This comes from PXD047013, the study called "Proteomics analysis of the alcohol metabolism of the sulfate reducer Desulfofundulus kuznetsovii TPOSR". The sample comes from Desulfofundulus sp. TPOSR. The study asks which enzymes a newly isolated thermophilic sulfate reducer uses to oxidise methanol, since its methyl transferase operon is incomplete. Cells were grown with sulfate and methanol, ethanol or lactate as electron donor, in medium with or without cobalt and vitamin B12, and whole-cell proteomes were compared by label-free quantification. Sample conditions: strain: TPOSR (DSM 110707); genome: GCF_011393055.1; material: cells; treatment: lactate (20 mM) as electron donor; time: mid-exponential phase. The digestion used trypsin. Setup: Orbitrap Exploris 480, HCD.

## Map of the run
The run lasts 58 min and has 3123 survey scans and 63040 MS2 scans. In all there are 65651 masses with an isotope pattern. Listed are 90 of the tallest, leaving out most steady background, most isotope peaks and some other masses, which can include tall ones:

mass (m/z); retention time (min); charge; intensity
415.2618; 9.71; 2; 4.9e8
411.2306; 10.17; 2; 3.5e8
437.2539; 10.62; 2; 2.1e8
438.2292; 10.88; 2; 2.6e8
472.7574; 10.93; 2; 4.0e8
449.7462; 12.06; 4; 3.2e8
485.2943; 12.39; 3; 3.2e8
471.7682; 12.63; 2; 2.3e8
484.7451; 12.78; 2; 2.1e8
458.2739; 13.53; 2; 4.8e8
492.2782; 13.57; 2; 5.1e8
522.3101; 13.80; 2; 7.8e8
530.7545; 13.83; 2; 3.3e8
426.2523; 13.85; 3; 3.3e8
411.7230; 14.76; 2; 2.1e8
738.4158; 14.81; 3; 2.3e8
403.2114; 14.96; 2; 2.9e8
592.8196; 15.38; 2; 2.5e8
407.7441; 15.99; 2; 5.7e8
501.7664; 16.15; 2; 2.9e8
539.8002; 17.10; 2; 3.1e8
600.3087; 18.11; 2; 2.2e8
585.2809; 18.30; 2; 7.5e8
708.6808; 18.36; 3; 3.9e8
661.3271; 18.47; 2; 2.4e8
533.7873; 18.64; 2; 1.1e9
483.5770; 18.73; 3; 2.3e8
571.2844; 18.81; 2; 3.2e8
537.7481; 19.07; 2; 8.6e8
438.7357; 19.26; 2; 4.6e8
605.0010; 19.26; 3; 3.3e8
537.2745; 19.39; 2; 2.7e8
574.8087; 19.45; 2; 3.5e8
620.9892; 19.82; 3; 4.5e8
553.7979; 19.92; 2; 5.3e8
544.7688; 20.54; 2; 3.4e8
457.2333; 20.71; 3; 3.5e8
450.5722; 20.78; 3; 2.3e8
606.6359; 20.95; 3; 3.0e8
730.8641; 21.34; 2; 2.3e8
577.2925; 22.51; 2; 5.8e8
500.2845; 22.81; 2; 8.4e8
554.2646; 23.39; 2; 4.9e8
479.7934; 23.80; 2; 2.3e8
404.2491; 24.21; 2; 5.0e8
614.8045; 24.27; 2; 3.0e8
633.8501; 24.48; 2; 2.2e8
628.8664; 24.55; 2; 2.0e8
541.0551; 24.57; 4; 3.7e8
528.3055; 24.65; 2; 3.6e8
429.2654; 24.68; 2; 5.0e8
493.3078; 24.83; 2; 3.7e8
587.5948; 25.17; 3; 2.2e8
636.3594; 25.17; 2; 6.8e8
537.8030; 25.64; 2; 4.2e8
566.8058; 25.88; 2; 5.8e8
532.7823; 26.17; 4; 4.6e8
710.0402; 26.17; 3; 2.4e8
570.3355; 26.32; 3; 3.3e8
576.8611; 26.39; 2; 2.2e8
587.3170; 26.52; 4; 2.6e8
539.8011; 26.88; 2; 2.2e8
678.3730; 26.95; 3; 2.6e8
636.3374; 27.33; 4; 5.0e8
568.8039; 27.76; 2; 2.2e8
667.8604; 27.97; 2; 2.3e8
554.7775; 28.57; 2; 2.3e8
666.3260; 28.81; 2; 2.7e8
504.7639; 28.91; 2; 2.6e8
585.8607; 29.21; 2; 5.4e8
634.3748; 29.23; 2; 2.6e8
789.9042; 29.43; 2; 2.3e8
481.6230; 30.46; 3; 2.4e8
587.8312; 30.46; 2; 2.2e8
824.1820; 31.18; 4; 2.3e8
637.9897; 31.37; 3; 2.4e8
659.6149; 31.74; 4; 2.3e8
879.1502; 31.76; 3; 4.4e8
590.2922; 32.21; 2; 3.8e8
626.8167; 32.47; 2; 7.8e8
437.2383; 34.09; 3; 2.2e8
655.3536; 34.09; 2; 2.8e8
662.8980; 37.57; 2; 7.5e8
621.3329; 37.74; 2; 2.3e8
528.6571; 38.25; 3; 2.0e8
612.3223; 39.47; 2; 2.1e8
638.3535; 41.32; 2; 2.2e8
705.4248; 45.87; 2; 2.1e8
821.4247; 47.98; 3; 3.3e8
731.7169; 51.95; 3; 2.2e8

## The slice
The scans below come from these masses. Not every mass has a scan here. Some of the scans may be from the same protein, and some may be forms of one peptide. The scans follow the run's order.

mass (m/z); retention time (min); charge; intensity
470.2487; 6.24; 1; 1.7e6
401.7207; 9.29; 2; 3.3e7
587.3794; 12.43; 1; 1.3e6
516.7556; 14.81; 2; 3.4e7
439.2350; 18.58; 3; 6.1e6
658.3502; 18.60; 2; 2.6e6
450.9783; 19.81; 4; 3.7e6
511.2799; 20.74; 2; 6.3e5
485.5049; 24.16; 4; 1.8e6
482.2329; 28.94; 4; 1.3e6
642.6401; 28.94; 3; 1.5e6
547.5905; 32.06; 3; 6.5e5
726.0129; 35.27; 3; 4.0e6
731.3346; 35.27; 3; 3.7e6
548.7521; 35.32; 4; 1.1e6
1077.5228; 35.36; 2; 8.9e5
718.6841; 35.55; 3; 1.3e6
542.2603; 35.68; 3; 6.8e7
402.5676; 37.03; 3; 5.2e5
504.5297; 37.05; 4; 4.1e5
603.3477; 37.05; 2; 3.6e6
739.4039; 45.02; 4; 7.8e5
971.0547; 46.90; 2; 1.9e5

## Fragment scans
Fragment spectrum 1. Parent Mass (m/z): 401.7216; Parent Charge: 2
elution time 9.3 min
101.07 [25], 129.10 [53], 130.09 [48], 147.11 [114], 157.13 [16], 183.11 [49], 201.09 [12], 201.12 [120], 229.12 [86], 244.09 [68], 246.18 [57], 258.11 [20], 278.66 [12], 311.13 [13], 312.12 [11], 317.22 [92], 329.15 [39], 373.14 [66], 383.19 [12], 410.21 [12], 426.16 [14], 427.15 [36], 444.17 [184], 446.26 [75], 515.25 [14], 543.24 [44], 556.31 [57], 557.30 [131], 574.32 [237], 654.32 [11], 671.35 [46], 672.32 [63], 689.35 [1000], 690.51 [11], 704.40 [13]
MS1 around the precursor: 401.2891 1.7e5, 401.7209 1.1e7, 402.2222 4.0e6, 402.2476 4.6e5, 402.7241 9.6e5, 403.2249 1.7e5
Matches:
- IDQEAVK (confidence 99%)
Protein: Dissimilatory sulfite reductase alpha subunit (SAMN02745219_00872, A0A1M6D9M2, Desulfofundulus thermosubterraneus)
Fragment annotation:
101.07  imm(Q)
129.10  y(1)-H2O
130.09  y(1)-NH3
147.11  y(1)
201.09  EA internal
201.12  a(2)
229.12  b(2)
244.09  DQ internal
246.18  y(2)
258.11  QE internal
278.66  y(5)-H2O++
311.13  QEA-H2O internal
317.22  y(3)
329.15  QEA internal
373.14  DQE internal
444.17  DQEA internal
446.26  y(4)
556.31  y(5)-H2O
557.30  y(5)-NH3
574.32  y(5)
672.32  y(6)-NH3
689.35  y(6)

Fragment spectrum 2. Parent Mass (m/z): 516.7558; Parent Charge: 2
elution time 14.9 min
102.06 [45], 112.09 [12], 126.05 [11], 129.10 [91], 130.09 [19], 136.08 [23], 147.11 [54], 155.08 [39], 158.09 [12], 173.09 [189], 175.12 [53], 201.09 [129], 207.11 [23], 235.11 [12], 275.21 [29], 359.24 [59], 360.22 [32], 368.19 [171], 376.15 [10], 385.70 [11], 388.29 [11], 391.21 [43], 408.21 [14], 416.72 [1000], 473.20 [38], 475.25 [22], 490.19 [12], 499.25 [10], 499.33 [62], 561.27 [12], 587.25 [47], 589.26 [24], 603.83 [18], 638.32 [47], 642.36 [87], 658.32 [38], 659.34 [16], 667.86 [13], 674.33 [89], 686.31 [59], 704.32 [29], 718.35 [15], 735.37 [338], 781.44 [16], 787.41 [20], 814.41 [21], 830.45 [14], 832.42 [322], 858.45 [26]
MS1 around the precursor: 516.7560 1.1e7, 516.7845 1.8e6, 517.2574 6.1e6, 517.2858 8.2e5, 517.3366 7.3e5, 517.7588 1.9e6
Matches:
- AEPPYDNVK (confidence 99%)
Protein: Dissimilatory sulfite reductase alpha subunit (SAMN02745219_00872, A0A1M6D9M2, Desulfofundulus thermosubterraneus)
Fragment annotation:
102.06  imm(E)
129.10  y(1)-H2O
130.09  y(1)-NH3
136.08  imm(Y)
147.11  y(1)
173.09  a(2)
201.09  b(2)
360.22  y(3)
368.19  y(6)++
376.15  PYD internal
408.21  y(7)-NH3++
416.72  y(7)++
473.20  PPYD internal
475.25  y(4)
490.19  PYDN internal
587.25  PPYDN internal
589.26  PYDNV internal
638.32  y(5)
686.31  PPYDNV internal
735.37  y(6)
814.41  y(7)-H2O
832.42  y(7)

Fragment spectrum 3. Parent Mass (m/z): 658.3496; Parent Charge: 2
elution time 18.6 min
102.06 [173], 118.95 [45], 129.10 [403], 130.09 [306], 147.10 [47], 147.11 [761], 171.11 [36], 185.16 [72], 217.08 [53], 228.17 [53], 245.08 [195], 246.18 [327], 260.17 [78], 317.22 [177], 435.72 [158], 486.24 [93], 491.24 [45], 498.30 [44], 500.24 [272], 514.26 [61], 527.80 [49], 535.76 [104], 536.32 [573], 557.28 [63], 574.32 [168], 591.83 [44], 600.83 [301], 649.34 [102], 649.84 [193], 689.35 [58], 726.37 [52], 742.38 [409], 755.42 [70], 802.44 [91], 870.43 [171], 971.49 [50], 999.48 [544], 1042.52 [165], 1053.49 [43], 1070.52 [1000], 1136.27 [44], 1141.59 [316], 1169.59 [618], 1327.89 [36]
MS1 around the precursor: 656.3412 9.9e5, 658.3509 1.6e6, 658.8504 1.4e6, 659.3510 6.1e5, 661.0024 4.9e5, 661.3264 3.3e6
Against scan 1, the neutral mass is about 513.26 Da heavier. Shared peaks include that scan's y(1), y(2), y(3), y(5) and y(6). Moved by the same mass: scan 1's b(2) to 742.38 (b(6) here).
Matches:
- DEIRIDQEAVK (confidence 99%)
Protein: Dissimilatory sulfite reductase alpha subunit (SAMN02745219_00872, A0A1M6D9M2, Desulfofundulus thermosubterraneus)
Fragment annotation:
102.06  imm(E)
129.10  y(1)-H2O
130.09  y(1)-NH3
147.11  y(1)
171.11  AV internal
217.08  a(2)
228.17  y(2)-H2O
245.08  b(2)
246.18  y(2)
317.22  y(3)
435.72  b(7)++
491.24  b(8)-H2O++
500.24  b(8)++
514.26  b(4)
527.80  y(9)-NH3++
535.76  b(9)++
536.32  y(9)++
574.32  y(5)
591.83  y(10)-H2O++
600.83  y(10)++
649.34  p-H2O++
649.84  p-NH3++
689.35  y(6)
742.38  b(6)
802.44  y(7)
870.43  b(7)
971.49  a(8)
999.48  b(8)
1042.52  a(9)
1053.49  b(9)-NH3
1070.52  b(9)
1141.59  a(10)
1169.59  b(10)

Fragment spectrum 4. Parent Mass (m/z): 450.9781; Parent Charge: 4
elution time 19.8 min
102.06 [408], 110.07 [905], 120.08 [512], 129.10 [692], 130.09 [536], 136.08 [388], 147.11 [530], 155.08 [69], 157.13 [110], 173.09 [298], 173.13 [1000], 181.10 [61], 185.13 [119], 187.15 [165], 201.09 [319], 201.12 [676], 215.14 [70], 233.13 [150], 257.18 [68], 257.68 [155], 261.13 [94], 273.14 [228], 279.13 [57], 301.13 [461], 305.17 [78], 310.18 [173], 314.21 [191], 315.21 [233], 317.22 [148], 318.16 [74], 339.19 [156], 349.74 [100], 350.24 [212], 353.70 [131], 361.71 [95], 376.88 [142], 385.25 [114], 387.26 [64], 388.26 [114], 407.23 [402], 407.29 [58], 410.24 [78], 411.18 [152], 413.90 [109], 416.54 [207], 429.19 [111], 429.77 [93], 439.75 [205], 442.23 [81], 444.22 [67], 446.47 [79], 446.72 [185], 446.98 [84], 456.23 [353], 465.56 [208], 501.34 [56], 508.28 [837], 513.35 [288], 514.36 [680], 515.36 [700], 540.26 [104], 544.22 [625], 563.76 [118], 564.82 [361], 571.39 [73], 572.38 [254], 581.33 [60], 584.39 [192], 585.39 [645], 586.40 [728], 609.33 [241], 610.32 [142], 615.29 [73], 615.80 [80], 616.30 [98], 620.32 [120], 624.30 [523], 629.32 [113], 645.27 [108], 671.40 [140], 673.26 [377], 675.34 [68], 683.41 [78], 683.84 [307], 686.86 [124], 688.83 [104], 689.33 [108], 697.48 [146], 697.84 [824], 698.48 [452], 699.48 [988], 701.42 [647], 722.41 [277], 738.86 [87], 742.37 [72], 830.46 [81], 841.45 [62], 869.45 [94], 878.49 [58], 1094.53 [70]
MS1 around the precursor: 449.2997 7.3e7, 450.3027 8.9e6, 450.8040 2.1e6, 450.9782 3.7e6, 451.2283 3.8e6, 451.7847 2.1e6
Matches:
- HYQDELHRPAFPYK (confidence 99%)
Protein: Dissimilatory sulfite reductase alpha subunit (SAMN02745219_00872, A0A1M6D9M2, Desulfofundulus thermosubterraneus)
Fragment annotation:
102.06  imm(E)
110.07  imm(H)
120.08  imm(F)
129.10  y(1)-H2O
130.09  y(1)-NH3
136.08  imm(Y)
147.11  y(1)
273.14  a(2)
301.13  b(2)
310.18  y(2)
339.19  y(8)+++
376.88  y(9)+++
407.23  y(3)
411.18  b(3)-H2O
416.54  b(10)+++
429.19  b(3)
439.75  y(7)++
446.47  p-H2O++++
446.72  p-NH3++++
446.98  p-NH3++++ 13C
465.56  b(11)+++
508.28  y(8)++
540.26  b(8)++
544.22  b(4)
564.82  y(9)++
615.29  b(10)-H2O++
615.80  b(10)-H2O++ 13C
616.30  b(10)-H2O++ 13C2
624.30  b(10)++
645.27  a(5)
673.26  b(5)
686.86  y(11)++
688.83  b(11)-H2O++
689.33  b(11)-H2O++ 13C
697.84  b(11)++
742.37  y(12)-NH3++
878.49  y(7)

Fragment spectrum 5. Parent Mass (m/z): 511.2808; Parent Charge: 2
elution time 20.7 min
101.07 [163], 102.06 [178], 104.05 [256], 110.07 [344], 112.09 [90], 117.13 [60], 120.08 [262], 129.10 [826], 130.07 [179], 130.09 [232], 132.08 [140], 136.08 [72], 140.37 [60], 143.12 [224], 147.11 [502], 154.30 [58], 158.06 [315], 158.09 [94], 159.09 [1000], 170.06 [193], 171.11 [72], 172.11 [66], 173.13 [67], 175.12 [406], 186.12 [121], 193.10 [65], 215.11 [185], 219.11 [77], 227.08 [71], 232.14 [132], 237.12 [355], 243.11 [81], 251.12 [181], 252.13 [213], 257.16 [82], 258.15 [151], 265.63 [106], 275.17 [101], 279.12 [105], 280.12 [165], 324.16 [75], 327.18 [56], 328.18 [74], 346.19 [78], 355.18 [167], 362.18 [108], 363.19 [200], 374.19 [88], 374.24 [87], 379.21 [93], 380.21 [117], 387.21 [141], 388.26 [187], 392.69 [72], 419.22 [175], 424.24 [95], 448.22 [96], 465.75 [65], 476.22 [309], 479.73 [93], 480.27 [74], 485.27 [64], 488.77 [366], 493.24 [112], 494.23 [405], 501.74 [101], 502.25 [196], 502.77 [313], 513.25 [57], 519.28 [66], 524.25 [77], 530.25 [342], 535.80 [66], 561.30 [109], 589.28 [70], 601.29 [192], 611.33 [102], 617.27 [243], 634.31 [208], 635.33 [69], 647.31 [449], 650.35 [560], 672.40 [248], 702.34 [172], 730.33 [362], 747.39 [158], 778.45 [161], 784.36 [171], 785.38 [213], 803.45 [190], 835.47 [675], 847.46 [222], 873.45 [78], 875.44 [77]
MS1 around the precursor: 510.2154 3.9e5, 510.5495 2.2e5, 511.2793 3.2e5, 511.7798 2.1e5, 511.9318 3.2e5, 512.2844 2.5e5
Matches:
- WGKFDIQK (confidence 99%)
Protein: Dissimilatory sulfite reductase alpha subunit (SAMN02745219_00872, A0A1M6D9M2, Desulfofundulus thermosubterraneus)
Fragment annotation:
101.07  imm(Q)
120.08  imm(F)
129.10  y(1)-H2O
130.09  y(1)-NH3
147.11  y(1)
159.09  imm(W)
257.16  y(2)-H2O
258.15  y(2)-NH3
275.17  y(2)
355.18  b(3)-NH3
388.26  y(3)
485.27  y(4)-H2O
502.25  b(4)-NH3
502.77  p-NH3++
519.28  b(4)
617.27  b(5)-NH3
634.31  b(5)
650.35  y(5)
747.39  b(6)
778.45  y(6)
835.47  y(7)
875.44  b(7)

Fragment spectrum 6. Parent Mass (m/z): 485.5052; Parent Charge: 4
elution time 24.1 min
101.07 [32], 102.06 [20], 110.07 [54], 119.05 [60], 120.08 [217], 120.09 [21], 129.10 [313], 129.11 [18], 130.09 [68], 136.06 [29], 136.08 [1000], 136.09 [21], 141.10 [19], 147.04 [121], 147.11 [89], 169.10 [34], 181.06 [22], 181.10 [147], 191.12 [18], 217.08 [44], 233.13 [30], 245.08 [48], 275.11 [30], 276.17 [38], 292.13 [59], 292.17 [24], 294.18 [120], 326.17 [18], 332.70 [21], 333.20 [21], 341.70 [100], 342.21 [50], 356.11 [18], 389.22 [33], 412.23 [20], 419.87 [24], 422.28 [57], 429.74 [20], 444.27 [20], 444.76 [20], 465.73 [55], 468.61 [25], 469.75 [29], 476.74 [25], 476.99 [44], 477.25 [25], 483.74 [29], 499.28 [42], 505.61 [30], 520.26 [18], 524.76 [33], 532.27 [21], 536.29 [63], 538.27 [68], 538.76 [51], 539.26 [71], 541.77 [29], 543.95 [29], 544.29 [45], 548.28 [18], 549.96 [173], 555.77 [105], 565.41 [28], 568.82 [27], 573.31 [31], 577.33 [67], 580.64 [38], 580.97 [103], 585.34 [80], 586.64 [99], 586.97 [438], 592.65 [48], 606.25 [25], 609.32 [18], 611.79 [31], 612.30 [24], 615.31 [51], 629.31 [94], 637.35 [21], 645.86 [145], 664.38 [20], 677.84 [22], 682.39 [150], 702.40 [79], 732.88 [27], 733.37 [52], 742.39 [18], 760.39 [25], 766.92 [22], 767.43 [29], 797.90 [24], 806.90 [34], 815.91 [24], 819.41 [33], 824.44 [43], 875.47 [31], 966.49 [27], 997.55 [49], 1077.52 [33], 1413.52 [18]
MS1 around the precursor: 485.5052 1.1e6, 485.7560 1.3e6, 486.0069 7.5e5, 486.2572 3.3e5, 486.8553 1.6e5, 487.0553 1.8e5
Matches:
- YQDELHRPAFPYKFK (confidence 99%)
Protein: Dissimilatory sulfite reductase alpha subunit (SAMN02745219_00872, A0A1M6D9M2, Desulfofundulus thermosubterraneus)
Fragment annotation:
101.07  imm(Q)
102.06  imm(E)
110.07  imm(H)
120.08  imm(F)
129.10  y(1)-H2O
129.11  imm(R)
130.09  y(1)-NH3
136.08  imm(Y)
147.11  y(1)
169.10  PA internal
217.08  DE-CO internal
245.08  DE internal
275.11  b(2)-NH3
276.17  y(2)-H2O
292.13  b(2)
292.17  YK internal
294.18  y(2)
341.70  y(5)++
389.22  PYK internal
419.87  b(10)+++
422.28  y(3)
468.61  y(11)+++
499.28  y(8)++
520.26  b(8)++
536.29  ELHR internal
549.96  y(13)+++
555.77  b(9)++
568.82  y(9)-NH3++
577.33  y(9)++
585.34  y(4)
592.65  y(14)+++
629.31  b(10)++
637.35  y(10)-NH3++
645.86  y(10)++
677.84  b(11)++
682.39  y(5)
702.40  y(11)++
766.92  y(12)++
824.44  y(13)++
997.55  y(8)

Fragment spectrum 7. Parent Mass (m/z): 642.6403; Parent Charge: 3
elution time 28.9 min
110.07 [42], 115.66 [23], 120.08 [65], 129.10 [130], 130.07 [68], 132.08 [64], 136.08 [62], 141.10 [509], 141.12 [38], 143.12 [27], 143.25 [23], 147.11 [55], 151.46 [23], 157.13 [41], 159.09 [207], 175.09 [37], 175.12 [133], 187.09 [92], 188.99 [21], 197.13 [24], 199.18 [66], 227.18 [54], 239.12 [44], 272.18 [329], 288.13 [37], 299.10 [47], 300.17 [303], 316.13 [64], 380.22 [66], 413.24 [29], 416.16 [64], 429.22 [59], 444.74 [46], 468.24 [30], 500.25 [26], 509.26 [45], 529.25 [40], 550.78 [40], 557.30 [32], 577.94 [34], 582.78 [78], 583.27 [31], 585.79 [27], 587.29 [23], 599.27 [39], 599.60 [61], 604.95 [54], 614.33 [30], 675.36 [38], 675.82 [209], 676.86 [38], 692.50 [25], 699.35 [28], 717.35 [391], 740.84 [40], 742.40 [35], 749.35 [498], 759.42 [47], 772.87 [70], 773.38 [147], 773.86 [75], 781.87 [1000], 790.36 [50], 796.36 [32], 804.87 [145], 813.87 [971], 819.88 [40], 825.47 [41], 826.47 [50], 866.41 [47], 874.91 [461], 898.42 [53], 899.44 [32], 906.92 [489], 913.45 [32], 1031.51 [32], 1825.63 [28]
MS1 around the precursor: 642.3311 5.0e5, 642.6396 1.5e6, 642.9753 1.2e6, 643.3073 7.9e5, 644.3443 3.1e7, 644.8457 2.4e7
Matches:
- IWEFWM(ox)EEGKNRER (confidence 99%)
Protein: Dissimilatory sulfite reductase alpha subunit (SAMN02745219_00872, A0A1M6D9M2, Desulfofundulus thermosubterraneus)
Fragment annotation:
120.08  imm(F)
159.09  imm(W)
175.12  y(1)
272.18  a(2)
288.13  WE-CO internal
300.17  b(2)
316.13  WE internal
380.22  y(6)++
429.22  b(3)
444.74  y(7)++
500.25  y(8)-H2O++
509.26  y(8)++
550.78  y(9)-CH4SO++
582.78  y(9)++
604.95  y(13)+++
675.82  y(10)++
717.35  y(11)-CH4SO++
740.84  y(11)-NH3++
742.40  y(6)-NH3
749.35  y(11)++
759.42  y(6)
781.87  y(12)-CH4SO++
804.87  y(12)-H2O++
813.87  y(12)++
874.91  y(13)-CH4SO++
898.42  y(13)-NH3++
906.92  y(13)++

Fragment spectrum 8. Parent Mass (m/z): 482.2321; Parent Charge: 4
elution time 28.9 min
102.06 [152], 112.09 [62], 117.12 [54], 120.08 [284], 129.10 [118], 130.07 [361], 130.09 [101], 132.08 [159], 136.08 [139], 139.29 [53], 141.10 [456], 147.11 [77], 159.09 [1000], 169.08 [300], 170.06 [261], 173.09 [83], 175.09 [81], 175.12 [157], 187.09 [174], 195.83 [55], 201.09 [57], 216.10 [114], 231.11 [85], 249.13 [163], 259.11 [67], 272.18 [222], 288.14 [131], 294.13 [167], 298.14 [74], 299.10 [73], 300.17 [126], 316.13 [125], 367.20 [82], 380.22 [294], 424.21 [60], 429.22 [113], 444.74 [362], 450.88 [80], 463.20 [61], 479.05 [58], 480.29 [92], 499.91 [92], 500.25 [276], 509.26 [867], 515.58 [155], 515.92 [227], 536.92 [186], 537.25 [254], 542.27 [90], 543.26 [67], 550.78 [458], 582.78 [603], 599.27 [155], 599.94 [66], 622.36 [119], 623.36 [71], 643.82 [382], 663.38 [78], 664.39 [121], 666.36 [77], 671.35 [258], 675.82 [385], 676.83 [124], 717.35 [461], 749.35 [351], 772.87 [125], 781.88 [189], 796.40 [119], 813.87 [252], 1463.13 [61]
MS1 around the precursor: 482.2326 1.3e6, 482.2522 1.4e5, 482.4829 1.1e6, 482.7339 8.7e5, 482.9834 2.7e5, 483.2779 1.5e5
Same neutral mass as scan 7, at another charge and at about the same time. Shared peaks include scan 7's y(1), y(6)++, y(7)++, y(8)++, y(9)++, y(10)++, y(11)++ and y(12)++.
Matches:
- IWEFWM(ox)EEGKNRER (confidence 98%)
Protein: Dissimilatory sulfite reductase alpha subunit (SAMN02745219_00872, A0A1M6D9M2, Desulfofundulus thermosubterraneus)
Fragment annotation:
102.06  imm(E)
112.09  imm(R-NH3)
120.08  imm(F)
159.09  imm(W)
175.12  y(1)
272.18  a(2)
288.14  WE-CO internal
300.17  b(2)
316.13  WE internal
380.22  y(6)++
429.22  b(3)
444.74  y(7)++
450.88  y(10)+++
463.20  WEF internal
499.91  y(11)+++
509.26  y(8)++
550.78  y(9)-CH4SO++
582.78  y(9)++
643.82  y(10)-CH4SO++
675.82  y(10)++
717.35  y(11)-CH4SO++
749.35  y(11)++
781.88  y(12)-CH4SO++
813.87  y(12)++

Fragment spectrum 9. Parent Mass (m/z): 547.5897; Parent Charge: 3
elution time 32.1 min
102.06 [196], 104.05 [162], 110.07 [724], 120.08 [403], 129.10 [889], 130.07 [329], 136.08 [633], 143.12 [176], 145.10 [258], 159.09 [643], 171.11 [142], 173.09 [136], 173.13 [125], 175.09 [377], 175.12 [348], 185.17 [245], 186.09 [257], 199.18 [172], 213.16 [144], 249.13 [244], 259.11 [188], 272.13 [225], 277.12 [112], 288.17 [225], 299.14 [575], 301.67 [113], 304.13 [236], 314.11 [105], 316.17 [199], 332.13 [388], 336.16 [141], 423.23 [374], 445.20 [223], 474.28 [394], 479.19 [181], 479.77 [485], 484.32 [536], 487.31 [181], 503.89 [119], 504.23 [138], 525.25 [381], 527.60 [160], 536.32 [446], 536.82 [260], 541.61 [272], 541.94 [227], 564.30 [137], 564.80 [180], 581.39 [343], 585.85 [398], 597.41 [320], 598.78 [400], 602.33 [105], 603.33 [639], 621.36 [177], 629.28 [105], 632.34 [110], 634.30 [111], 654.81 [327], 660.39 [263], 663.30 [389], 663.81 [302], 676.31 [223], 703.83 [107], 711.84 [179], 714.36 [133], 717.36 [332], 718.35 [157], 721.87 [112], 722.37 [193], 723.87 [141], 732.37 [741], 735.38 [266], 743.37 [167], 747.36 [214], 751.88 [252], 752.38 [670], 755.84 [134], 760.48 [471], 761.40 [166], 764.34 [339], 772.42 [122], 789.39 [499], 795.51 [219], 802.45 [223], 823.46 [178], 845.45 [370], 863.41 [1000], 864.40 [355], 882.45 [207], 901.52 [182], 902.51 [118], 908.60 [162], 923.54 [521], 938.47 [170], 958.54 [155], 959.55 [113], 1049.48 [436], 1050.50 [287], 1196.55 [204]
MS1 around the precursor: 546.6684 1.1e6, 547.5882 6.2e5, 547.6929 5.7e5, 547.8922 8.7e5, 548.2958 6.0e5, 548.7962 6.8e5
Compared with scan 7, the neutral mass is about 285.15 Da lighter. Shared peaks include that scan's y(1). Shifted by that mass, divided by the ion's charge: scan 7's y(6) to 474.28 (y(4) here), y(13)++ to 764.34 (y(11)++ here).
Matches:
- IW(ox)EFWMEEGKNR (confidence 90%)
Protein: Dissimilatory sulfite reductase alpha subunit (SAMN02745219_00872, A0A1M6D9M2, Desulfofundulus thermosubterraneus)
Fragment annotation:
102.06  imm(E)
104.05  imm(M)
120.08  imm(F)
159.09  imm(W)
175.12  y(1)
288.17  a(2)
316.17  b(2)
445.20  b(3)
474.28  y(4)
479.19  W(ox)EF internal
525.25  y(8)++
598.78  y(9)++
603.33  y(5)
663.30  y(10)++
714.36  y(6)-H2O
732.37  y(6)
764.34  y(11)++
863.41  y(7)
1049.48  y(8)
1196.55  y(9)

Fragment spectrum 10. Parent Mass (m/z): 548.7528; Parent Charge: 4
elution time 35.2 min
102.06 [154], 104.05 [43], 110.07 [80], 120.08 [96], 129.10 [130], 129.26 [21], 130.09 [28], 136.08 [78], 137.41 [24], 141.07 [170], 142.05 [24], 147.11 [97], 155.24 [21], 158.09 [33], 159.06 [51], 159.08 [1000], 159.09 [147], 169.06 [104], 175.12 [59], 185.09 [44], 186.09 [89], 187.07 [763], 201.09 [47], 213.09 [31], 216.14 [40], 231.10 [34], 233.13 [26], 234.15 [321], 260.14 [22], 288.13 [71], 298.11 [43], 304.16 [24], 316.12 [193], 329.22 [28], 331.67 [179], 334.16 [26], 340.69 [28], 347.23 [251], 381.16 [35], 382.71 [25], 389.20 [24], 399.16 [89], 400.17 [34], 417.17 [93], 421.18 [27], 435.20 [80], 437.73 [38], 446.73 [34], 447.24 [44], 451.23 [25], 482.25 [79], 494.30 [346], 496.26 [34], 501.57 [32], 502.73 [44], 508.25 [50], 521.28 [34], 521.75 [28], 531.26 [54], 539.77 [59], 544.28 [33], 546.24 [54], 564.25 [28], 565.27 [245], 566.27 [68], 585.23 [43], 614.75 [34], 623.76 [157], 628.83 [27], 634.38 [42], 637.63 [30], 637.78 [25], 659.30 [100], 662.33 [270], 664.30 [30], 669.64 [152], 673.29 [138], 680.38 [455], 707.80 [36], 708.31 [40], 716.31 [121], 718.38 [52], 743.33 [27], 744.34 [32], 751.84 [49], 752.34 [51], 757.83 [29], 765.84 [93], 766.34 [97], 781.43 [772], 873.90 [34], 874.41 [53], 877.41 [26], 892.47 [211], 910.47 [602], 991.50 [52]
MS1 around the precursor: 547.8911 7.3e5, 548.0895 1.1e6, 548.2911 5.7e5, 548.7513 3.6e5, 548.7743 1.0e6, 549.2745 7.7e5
Matches:
- ANPYIFWKEEDVPGGFER plus a calcium ion in place of two protons (+37.947 Da), site not determined (confidence 90%)
Protein: Dissimilatory sulfite reductase alpha subunit (SAMN02745219_00872, A0A1M6D9M2, Desulfofundulus thermosubterraneus)
Fragment annotation:
102.06  imm(E)
120.08  imm(F)
136.08  imm(Y)
158.09  a(2)
159.09  imm(W)
169.06  b(2)-NH3
175.12  y(1)
186.09  b(2)
304.16  y(2)
331.67  y(6)++
451.23  y(3)
508.25  y(4)
565.27  y(5)
662.33  y(6)
669.64  y(16)+++
707.80  b(11)-NH3++
716.31  b(11)++
765.84  b(12)++
766.34  b(12)++ 13C
873.90  y(14)++
874.41  b(7)-H2O

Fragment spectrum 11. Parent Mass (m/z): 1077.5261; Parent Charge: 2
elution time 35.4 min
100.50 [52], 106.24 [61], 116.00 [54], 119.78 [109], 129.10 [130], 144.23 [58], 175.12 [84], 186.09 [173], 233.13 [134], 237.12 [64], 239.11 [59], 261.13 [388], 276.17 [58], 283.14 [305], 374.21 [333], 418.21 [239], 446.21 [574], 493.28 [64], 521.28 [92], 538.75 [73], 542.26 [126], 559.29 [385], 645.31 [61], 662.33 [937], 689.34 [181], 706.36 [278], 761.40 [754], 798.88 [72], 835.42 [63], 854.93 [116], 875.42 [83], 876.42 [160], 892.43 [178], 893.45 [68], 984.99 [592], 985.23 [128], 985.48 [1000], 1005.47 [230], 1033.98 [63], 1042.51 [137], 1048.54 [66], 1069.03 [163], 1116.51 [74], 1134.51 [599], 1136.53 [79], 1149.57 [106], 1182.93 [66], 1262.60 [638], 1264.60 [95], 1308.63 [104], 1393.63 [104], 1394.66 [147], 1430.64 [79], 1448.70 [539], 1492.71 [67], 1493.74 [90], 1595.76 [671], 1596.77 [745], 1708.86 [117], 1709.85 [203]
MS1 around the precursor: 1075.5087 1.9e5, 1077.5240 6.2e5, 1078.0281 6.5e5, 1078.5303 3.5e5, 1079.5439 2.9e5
Against scan 10, the neutral mass is about 37.94 Da lighter. The peaks in common include scan 10's b(2), y(1) and y(6). Shifted by that mass, divided by the ion's charge: that scan's y(14)++ to 854.93.
Matches:
- ANPYIFWKEEDVPGGFER (confidence 99%)
Protein: Dissimilatory sulfite reductase alpha subunit (SAMN02745219_00872, A0A1M6D9M2, Desulfofundulus thermosubterraneus)
Fragment annotation:
175.12  y(1)
186.09  b(2)
233.13  PY-CO internal
261.13  PY internal
283.14  b(3)
374.21  PYI internal
418.21  a(4)
446.21  b(4)
521.28  PYIF internal
542.26  b(5)-NH3
559.29  b(5)
645.31  y(6)-NH3
662.33  y(6)
689.34  b(6)-NH3
706.36  b(6)
761.40  y(7)
854.93  y(14)++
875.42  b(7)-NH3
876.42  y(8)
892.43  b(7)
984.99  y(16)++
985.48  y(16)++ 13C
1005.47  y(9)
1116.51  y(10)-H2O
1134.51  y(10)
1149.57  b(9)
1262.60  y(11)
1393.63  b(11)
1448.70  y(12)
1492.71  b(12)
1595.76  y(13)
1596.77  y(13) 13C
1708.86  y(14)
1709.85  y(14) 13C

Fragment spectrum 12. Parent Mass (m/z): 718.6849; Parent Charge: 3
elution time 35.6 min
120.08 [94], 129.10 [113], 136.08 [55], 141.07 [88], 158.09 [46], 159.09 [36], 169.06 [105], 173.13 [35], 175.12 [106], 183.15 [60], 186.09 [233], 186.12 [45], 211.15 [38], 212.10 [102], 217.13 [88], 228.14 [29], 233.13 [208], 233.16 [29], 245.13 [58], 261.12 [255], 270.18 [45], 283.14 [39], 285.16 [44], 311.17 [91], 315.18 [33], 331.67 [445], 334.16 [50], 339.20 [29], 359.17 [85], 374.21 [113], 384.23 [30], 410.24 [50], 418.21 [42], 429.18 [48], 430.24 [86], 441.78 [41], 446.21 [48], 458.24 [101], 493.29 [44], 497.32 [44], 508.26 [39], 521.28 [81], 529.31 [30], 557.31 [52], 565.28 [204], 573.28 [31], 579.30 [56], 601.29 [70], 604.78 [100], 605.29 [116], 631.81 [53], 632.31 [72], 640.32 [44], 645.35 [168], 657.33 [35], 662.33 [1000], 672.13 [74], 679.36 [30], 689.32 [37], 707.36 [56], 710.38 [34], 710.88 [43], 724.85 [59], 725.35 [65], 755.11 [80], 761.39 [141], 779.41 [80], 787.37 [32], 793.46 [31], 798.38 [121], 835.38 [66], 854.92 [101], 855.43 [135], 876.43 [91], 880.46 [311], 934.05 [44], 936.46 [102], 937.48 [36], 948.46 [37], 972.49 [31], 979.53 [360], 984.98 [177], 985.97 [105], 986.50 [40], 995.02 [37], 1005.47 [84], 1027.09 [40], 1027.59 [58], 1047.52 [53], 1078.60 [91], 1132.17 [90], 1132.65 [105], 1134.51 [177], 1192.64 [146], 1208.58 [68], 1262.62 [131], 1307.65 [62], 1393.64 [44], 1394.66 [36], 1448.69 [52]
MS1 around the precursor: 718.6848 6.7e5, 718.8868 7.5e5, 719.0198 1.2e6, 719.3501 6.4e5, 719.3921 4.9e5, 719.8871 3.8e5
The same neutral mass as scan 11, at another charge and at about the same time. The peaks in common include that scan's y(7), y(8), y(9), y(10), y(11), y(12), y(14)++ and y(16)++.
Matches:
- ANPYIFWKEEDVPGGFER (confidence 99%)
Protein: Dissimilatory sulfite reductase alpha subunit (SAMN02745219_00872, A0A1M6D9M2, Desulfofundulus thermosubterraneus)
Fragment annotation:
120.08  imm(F)
136.08  imm(Y)
158.09  a(2)
159.09  imm(W)
169.06  b(2)-NH3
175.12  y(1)
186.09  b(2)
212.10  NP internal
233.13  PY-CO internal
261.12  PY internal
283.14  b(3)
311.17  VPGG internal
315.18  WK internal
331.67  y(6)++
334.16  FW internal
374.21  PYI internal
418.21  a(4)
429.18  b(4)-NH3
446.21  b(4)
508.26  y(4)
521.28  PYIF internal
565.28  y(5)
631.81  y(11)++
632.31  y(11)++ 13C
662.33  y(6)
707.36  PYIFW internal
724.85  y(12)++
725.35  y(12)++ 13C
761.39  y(7)
798.38  y(13)++
854.92  y(14)++
855.43  y(14)++ 13C
876.43  y(8)
936.46  y(15)++
984.98  y(16)++
1005.47  y(9)
1134.51  y(10)
1262.62  y(11)
1393.64  b(11)
1448.69  y(12)
Looks chimeric with: FPNVVTSLQFER (2+), giving b(2) 245.13, b(3) 359.17, b(4) 458.24, b(5) 557.31, y(4) 579.30, y(6) 779.41, y(7) 880.46, y(8) 979.53, y(9) 1078.60, y(10) 1192.64

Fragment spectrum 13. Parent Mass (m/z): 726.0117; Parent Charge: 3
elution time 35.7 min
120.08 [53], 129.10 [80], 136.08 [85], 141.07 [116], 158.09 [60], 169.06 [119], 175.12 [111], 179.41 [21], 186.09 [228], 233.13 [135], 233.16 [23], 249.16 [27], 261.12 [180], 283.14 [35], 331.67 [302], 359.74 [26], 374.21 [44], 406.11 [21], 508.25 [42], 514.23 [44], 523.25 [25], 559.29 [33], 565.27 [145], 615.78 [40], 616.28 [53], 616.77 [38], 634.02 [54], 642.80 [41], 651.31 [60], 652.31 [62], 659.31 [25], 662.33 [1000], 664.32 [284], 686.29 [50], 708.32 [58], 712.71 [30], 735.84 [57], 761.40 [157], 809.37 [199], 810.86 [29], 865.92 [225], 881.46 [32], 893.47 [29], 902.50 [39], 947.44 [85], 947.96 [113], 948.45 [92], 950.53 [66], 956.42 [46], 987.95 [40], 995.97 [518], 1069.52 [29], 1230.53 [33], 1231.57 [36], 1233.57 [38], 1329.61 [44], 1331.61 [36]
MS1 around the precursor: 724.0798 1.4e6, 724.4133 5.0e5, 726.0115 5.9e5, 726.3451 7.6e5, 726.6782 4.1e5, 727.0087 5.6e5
Compared with scan 11, the neutral mass is about 21.98 Da heavier. The peaks in common include scan 11's b(2), b(3), b(5), y(1), y(6) and y(7). Moved by the same mass, divided by the ion's charge: scan 11's y(14)++ to 865.92, y(16)++ to 995.97.
Matches:
- ANPYIFWKEEDVPGGFER plus a sodium ion in place of a proton (+21.982 Da), site not determined (confidence 90%)
Protein: Dissimilatory sulfite reductase alpha subunit (SAMN02745219_00872, A0A1M6D9M2, Desulfofundulus thermosubterraneus)
Fragment annotation:
120.08  imm(F)
136.08  imm(Y)
158.09  a(2)
169.06  b(2)-NH3
175.12  y(1)
186.09  b(2)
233.13  PY-CO internal
261.12  PY internal
283.14  b(3)
331.67  y(6)++
374.21  PYI internal
508.25  y(4)
514.23  y(9)++
559.29  b(5)
565.27  y(5)
642.80  y(11)++
662.33  y(6)
664.32  y(16)+++
708.32  b(11)++
735.84  y(12)++
761.40  y(7)
809.37  y(13)++
865.92  y(14)++
947.44  y(15)++
995.97  y(16)++

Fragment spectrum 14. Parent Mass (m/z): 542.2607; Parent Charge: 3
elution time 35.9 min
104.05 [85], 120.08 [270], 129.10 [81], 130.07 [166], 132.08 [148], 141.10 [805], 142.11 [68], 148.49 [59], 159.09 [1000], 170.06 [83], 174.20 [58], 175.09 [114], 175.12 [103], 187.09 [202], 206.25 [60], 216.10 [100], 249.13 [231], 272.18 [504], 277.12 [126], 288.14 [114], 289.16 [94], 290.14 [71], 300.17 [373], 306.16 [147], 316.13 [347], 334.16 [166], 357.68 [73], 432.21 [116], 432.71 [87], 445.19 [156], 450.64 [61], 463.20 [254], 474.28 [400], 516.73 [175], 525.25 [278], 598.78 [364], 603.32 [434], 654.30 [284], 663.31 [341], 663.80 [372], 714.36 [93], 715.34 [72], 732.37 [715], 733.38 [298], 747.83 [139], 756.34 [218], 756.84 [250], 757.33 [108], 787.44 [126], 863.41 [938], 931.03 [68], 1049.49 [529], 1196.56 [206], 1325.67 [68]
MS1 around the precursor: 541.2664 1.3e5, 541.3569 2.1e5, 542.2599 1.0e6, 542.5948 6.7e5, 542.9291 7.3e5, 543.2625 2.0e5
Relative to scan 9, the neutral mass is about 15.99 Da lighter. Recurring here: scan 9's y(5), y(6), y(7), y(8), y(8)++, y(9), y(9)++ and y(10)++. Moved by the same mass, divided by the ion's charge: that scan's b(2) to 300.17, y(11)++ to 756.34.
Matches:
- IWEFWMEEGKNR (confidence 99%)
Protein: Dissimilatory sulfite reductase alpha subunit (SAMN02745219_00872, A0A1M6D9M2, Desulfofundulus thermosubterraneus)
Fragment annotation:
104.05  imm(M)
120.08  imm(F)
159.09  imm(W)
175.12  y(1)
249.13  EF-CO internal
272.18  a(2)
277.12  EF internal
288.14  WE-CO internal
289.16  y(2)
300.17  b(2)
306.16  FW-CO internal
316.13  WE internal
334.16  FW internal
357.68  y(6)-H2O++
432.21  y(7)++
445.19  WEF-H2O internal
463.20  WEF internal
474.28  y(4)
516.73  y(8)-NH3++
525.25  y(8)++
598.78  y(9)++
603.32  y(5)
654.30  y(10)-H2O++
663.31  y(10)++
663.80  y(10)++ 13C
714.36  y(6)-H2O
715.34  y(6)-NH3
732.37  y(6)
747.83  y(11)-NH3++
756.34  y(11)++
756.84  y(11)++ 13C
863.41  y(7)
1049.49  y(8)
1196.56  y(9)

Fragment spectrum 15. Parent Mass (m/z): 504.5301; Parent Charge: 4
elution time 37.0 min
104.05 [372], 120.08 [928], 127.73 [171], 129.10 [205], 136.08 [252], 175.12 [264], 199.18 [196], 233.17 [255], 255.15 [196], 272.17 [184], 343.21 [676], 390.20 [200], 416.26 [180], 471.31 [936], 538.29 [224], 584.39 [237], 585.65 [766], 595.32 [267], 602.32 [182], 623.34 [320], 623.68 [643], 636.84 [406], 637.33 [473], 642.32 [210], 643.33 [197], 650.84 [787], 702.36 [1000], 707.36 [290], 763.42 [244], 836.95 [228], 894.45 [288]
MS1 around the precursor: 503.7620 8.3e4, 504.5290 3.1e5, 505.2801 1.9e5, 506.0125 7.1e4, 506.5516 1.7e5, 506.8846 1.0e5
Matches: unidentified

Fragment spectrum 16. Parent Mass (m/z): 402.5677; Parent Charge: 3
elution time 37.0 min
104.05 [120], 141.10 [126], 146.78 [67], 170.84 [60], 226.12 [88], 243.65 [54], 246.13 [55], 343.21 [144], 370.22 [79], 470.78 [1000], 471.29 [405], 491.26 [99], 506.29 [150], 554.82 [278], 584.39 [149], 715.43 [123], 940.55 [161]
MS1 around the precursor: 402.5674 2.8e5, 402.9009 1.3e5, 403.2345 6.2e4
Matches:
- PPAPQMIKAPR (confidence 99%)
Protein: Dissimilatory sulfite reductase alpha subunit (SAMN02745219_00872, A0A1M6D9M2, Desulfofundulus thermosubterraneus)
Fragment annotation:
104.05  imm(M)
226.12  PQ internal
343.21  y(3)
370.22  y(10)+++
470.78  y(8)++
491.26  b(5)
506.29  y(9)++
554.82  y(10)++
584.39  y(5)
715.43  y(6)
940.55  y(8)

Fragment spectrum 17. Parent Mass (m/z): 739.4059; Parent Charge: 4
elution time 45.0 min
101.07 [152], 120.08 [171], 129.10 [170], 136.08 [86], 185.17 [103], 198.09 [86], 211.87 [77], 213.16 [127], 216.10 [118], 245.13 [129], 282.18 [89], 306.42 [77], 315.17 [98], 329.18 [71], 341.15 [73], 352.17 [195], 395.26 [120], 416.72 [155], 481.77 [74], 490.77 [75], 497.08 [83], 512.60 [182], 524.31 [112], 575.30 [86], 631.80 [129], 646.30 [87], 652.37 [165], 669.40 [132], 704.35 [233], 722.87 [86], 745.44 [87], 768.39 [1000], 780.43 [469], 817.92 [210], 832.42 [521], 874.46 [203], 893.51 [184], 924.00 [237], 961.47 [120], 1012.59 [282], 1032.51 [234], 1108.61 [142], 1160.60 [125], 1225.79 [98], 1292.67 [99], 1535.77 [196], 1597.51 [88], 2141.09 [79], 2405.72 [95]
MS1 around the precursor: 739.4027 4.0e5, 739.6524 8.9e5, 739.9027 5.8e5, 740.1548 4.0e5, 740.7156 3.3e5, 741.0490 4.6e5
Matches:
- APILEGAQIAQVIVPFM(ox)KAEPPYDNVK (confidence 55%)
- AP(ox)ILEGAQIAQVIVPFMKAEPPYDNVK (confidence 35%)
The doubt is over which residue is modified.
Protein: Dissimilatory sulfite reductase alpha subunit (SAMN02745219_00872, A0A1M6D9M2, Desulfofundulus thermosubterraneus)
Fragment annotation (best match):
101.07  imm(Q)
120.08  imm(F)
129.10  y(1)-H2O
136.08  imm(Y)
282.18  b(3)
329.18  KAE internal
395.26  b(4)
416.72  y(7)++
524.31  b(5)
652.37  b(7)
780.43  b(8)
832.42  y(7)
893.51  b(9)
961.47  y(8)
1032.51  y(9)
1160.60  y(10)

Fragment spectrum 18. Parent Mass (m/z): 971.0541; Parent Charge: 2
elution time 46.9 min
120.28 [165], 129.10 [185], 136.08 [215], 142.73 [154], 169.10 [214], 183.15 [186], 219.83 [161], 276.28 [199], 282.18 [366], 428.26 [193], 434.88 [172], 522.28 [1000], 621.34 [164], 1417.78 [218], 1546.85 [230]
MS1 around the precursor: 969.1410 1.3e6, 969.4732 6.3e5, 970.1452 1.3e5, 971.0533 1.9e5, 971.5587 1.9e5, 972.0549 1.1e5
Matches:
- APILEGAQIAQVIVPFM(ox)K (confidence 60%)
- something unlisted (confidence 40%)
Protein: Dissimilatory sulfite reductase alpha subunit (SAMN02745219_00872, A0A1M6D9M2, Desulfofundulus thermosubterraneus), if the peptide is right
Fragment annotation:
129.10  y(1)-H2O
169.10  b(2)
282.18  b(3)
1417.78  y(13)
1546.85  y(14)

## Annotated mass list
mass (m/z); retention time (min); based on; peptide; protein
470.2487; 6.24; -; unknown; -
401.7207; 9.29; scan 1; IDQEAVK; Dissimilatory sulfite reductase alpha subunit (A0A1M6D9M2)
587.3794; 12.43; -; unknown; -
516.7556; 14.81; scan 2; AEPPYDNVK; Dissimilatory sulfite reductase alpha subunit (A0A1M6D9M2)
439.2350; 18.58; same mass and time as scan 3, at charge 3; DEIRIDQEAVK; Dissimilatory sulfite reductase alpha subunit (A0A1M6D9M2)
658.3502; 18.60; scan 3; DEIRIDQEAVK; Dissimilatory sulfite reductase alpha subunit (A0A1M6D9M2)
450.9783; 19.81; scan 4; HYQDELHRPAFPYK; Dissimilatory sulfite reductase alpha subunit (A0A1M6D9M2)
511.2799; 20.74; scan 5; WGKFDIQK; Dissimilatory sulfite reductase alpha subunit (A0A1M6D9M2)
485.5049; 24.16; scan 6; YQDELHRPAFPYKFK; Dissimilatory sulfite reductase alpha subunit (A0A1M6D9M2)
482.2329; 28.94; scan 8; IWEFWM(ox)EEGKNRER; Dissimilatory sulfite reductase alpha subunit (A0A1M6D9M2)
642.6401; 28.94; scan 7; IWEFWM(ox)EEGKNRER; Dissimilatory sulfite reductase alpha subunit (A0A1M6D9M2)
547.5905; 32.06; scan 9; IW(ox)EFWMEEGKNR; Dissimilatory sulfite reductase alpha subunit (A0A1M6D9M2)
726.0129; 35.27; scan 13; ANPYIFWKEEDVPGGFER plus a sodium ion in place of a proton (+21.982 Da), site not determined; Dissimilatory sulfite reductase alpha subunit (A0A1M6D9M2)
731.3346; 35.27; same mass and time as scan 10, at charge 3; ANPYIFWKEEDVPGGFER, carrying a calcium ion in place of two protons (+37.947 Da) at an undetermined site; Dissimilatory sulfite reductase alpha subunit (A0A1M6D9M2)
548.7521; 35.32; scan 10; ANPYIFWKEEDVPGGFER plus a calcium ion in place of two protons (+37.947 Da), site not determined; Dissimilatory sulfite reductase alpha subunit (A0A1M6D9M2)
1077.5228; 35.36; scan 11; ANPYIFWKEEDVPGGFER; Dissimilatory sulfite reductase alpha subunit (A0A1M6D9M2)
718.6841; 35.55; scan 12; ANPYIFWKEEDVPGGFER; Dissimilatory sulfite reductase alpha subunit (A0A1M6D9M2)
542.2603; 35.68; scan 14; IWEFWMEEGKNR; Dissimilatory sulfite reductase alpha subunit (A0A1M6D9M2)
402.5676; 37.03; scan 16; PPAPQMIKAPR; Dissimilatory sulfite reductase alpha subunit (A0A1M6D9M2)
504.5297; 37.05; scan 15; unknown; -
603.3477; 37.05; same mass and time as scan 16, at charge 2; PPAPQMIKAPR; Dissimilatory sulfite reductase alpha subunit (A0A1M6D9M2)
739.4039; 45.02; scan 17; APILEGAQIAQVIVPFM(ox)KAEPPYDNVK (site uncertain); Dissimilatory sulfite reductase alpha subunit (A0A1M6D9M2)
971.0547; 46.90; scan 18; APILEGAQIAQVIVPFM(ox)K (uncertain); Dissimilatory sulfite reductase alpha subunit (A0A1M6D9M2), if the peptide is right

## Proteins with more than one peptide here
- Scans 1, 2, 3, 4, 5, 6, 7, 8, 9, 10, 11, 12, 13, 14, 16 and 17: 11 peptides of Dissimilatory sulfite reductase alpha subunit (SAMN02745219_00872, A0A1M6D9M2, Desulfofundulus thermosubterraneus). These scans cover residues 234-249, 276-286, 305-312, 367-393, 399-412 and 432-460 of its 471 residues. Scan 18 may belong here too.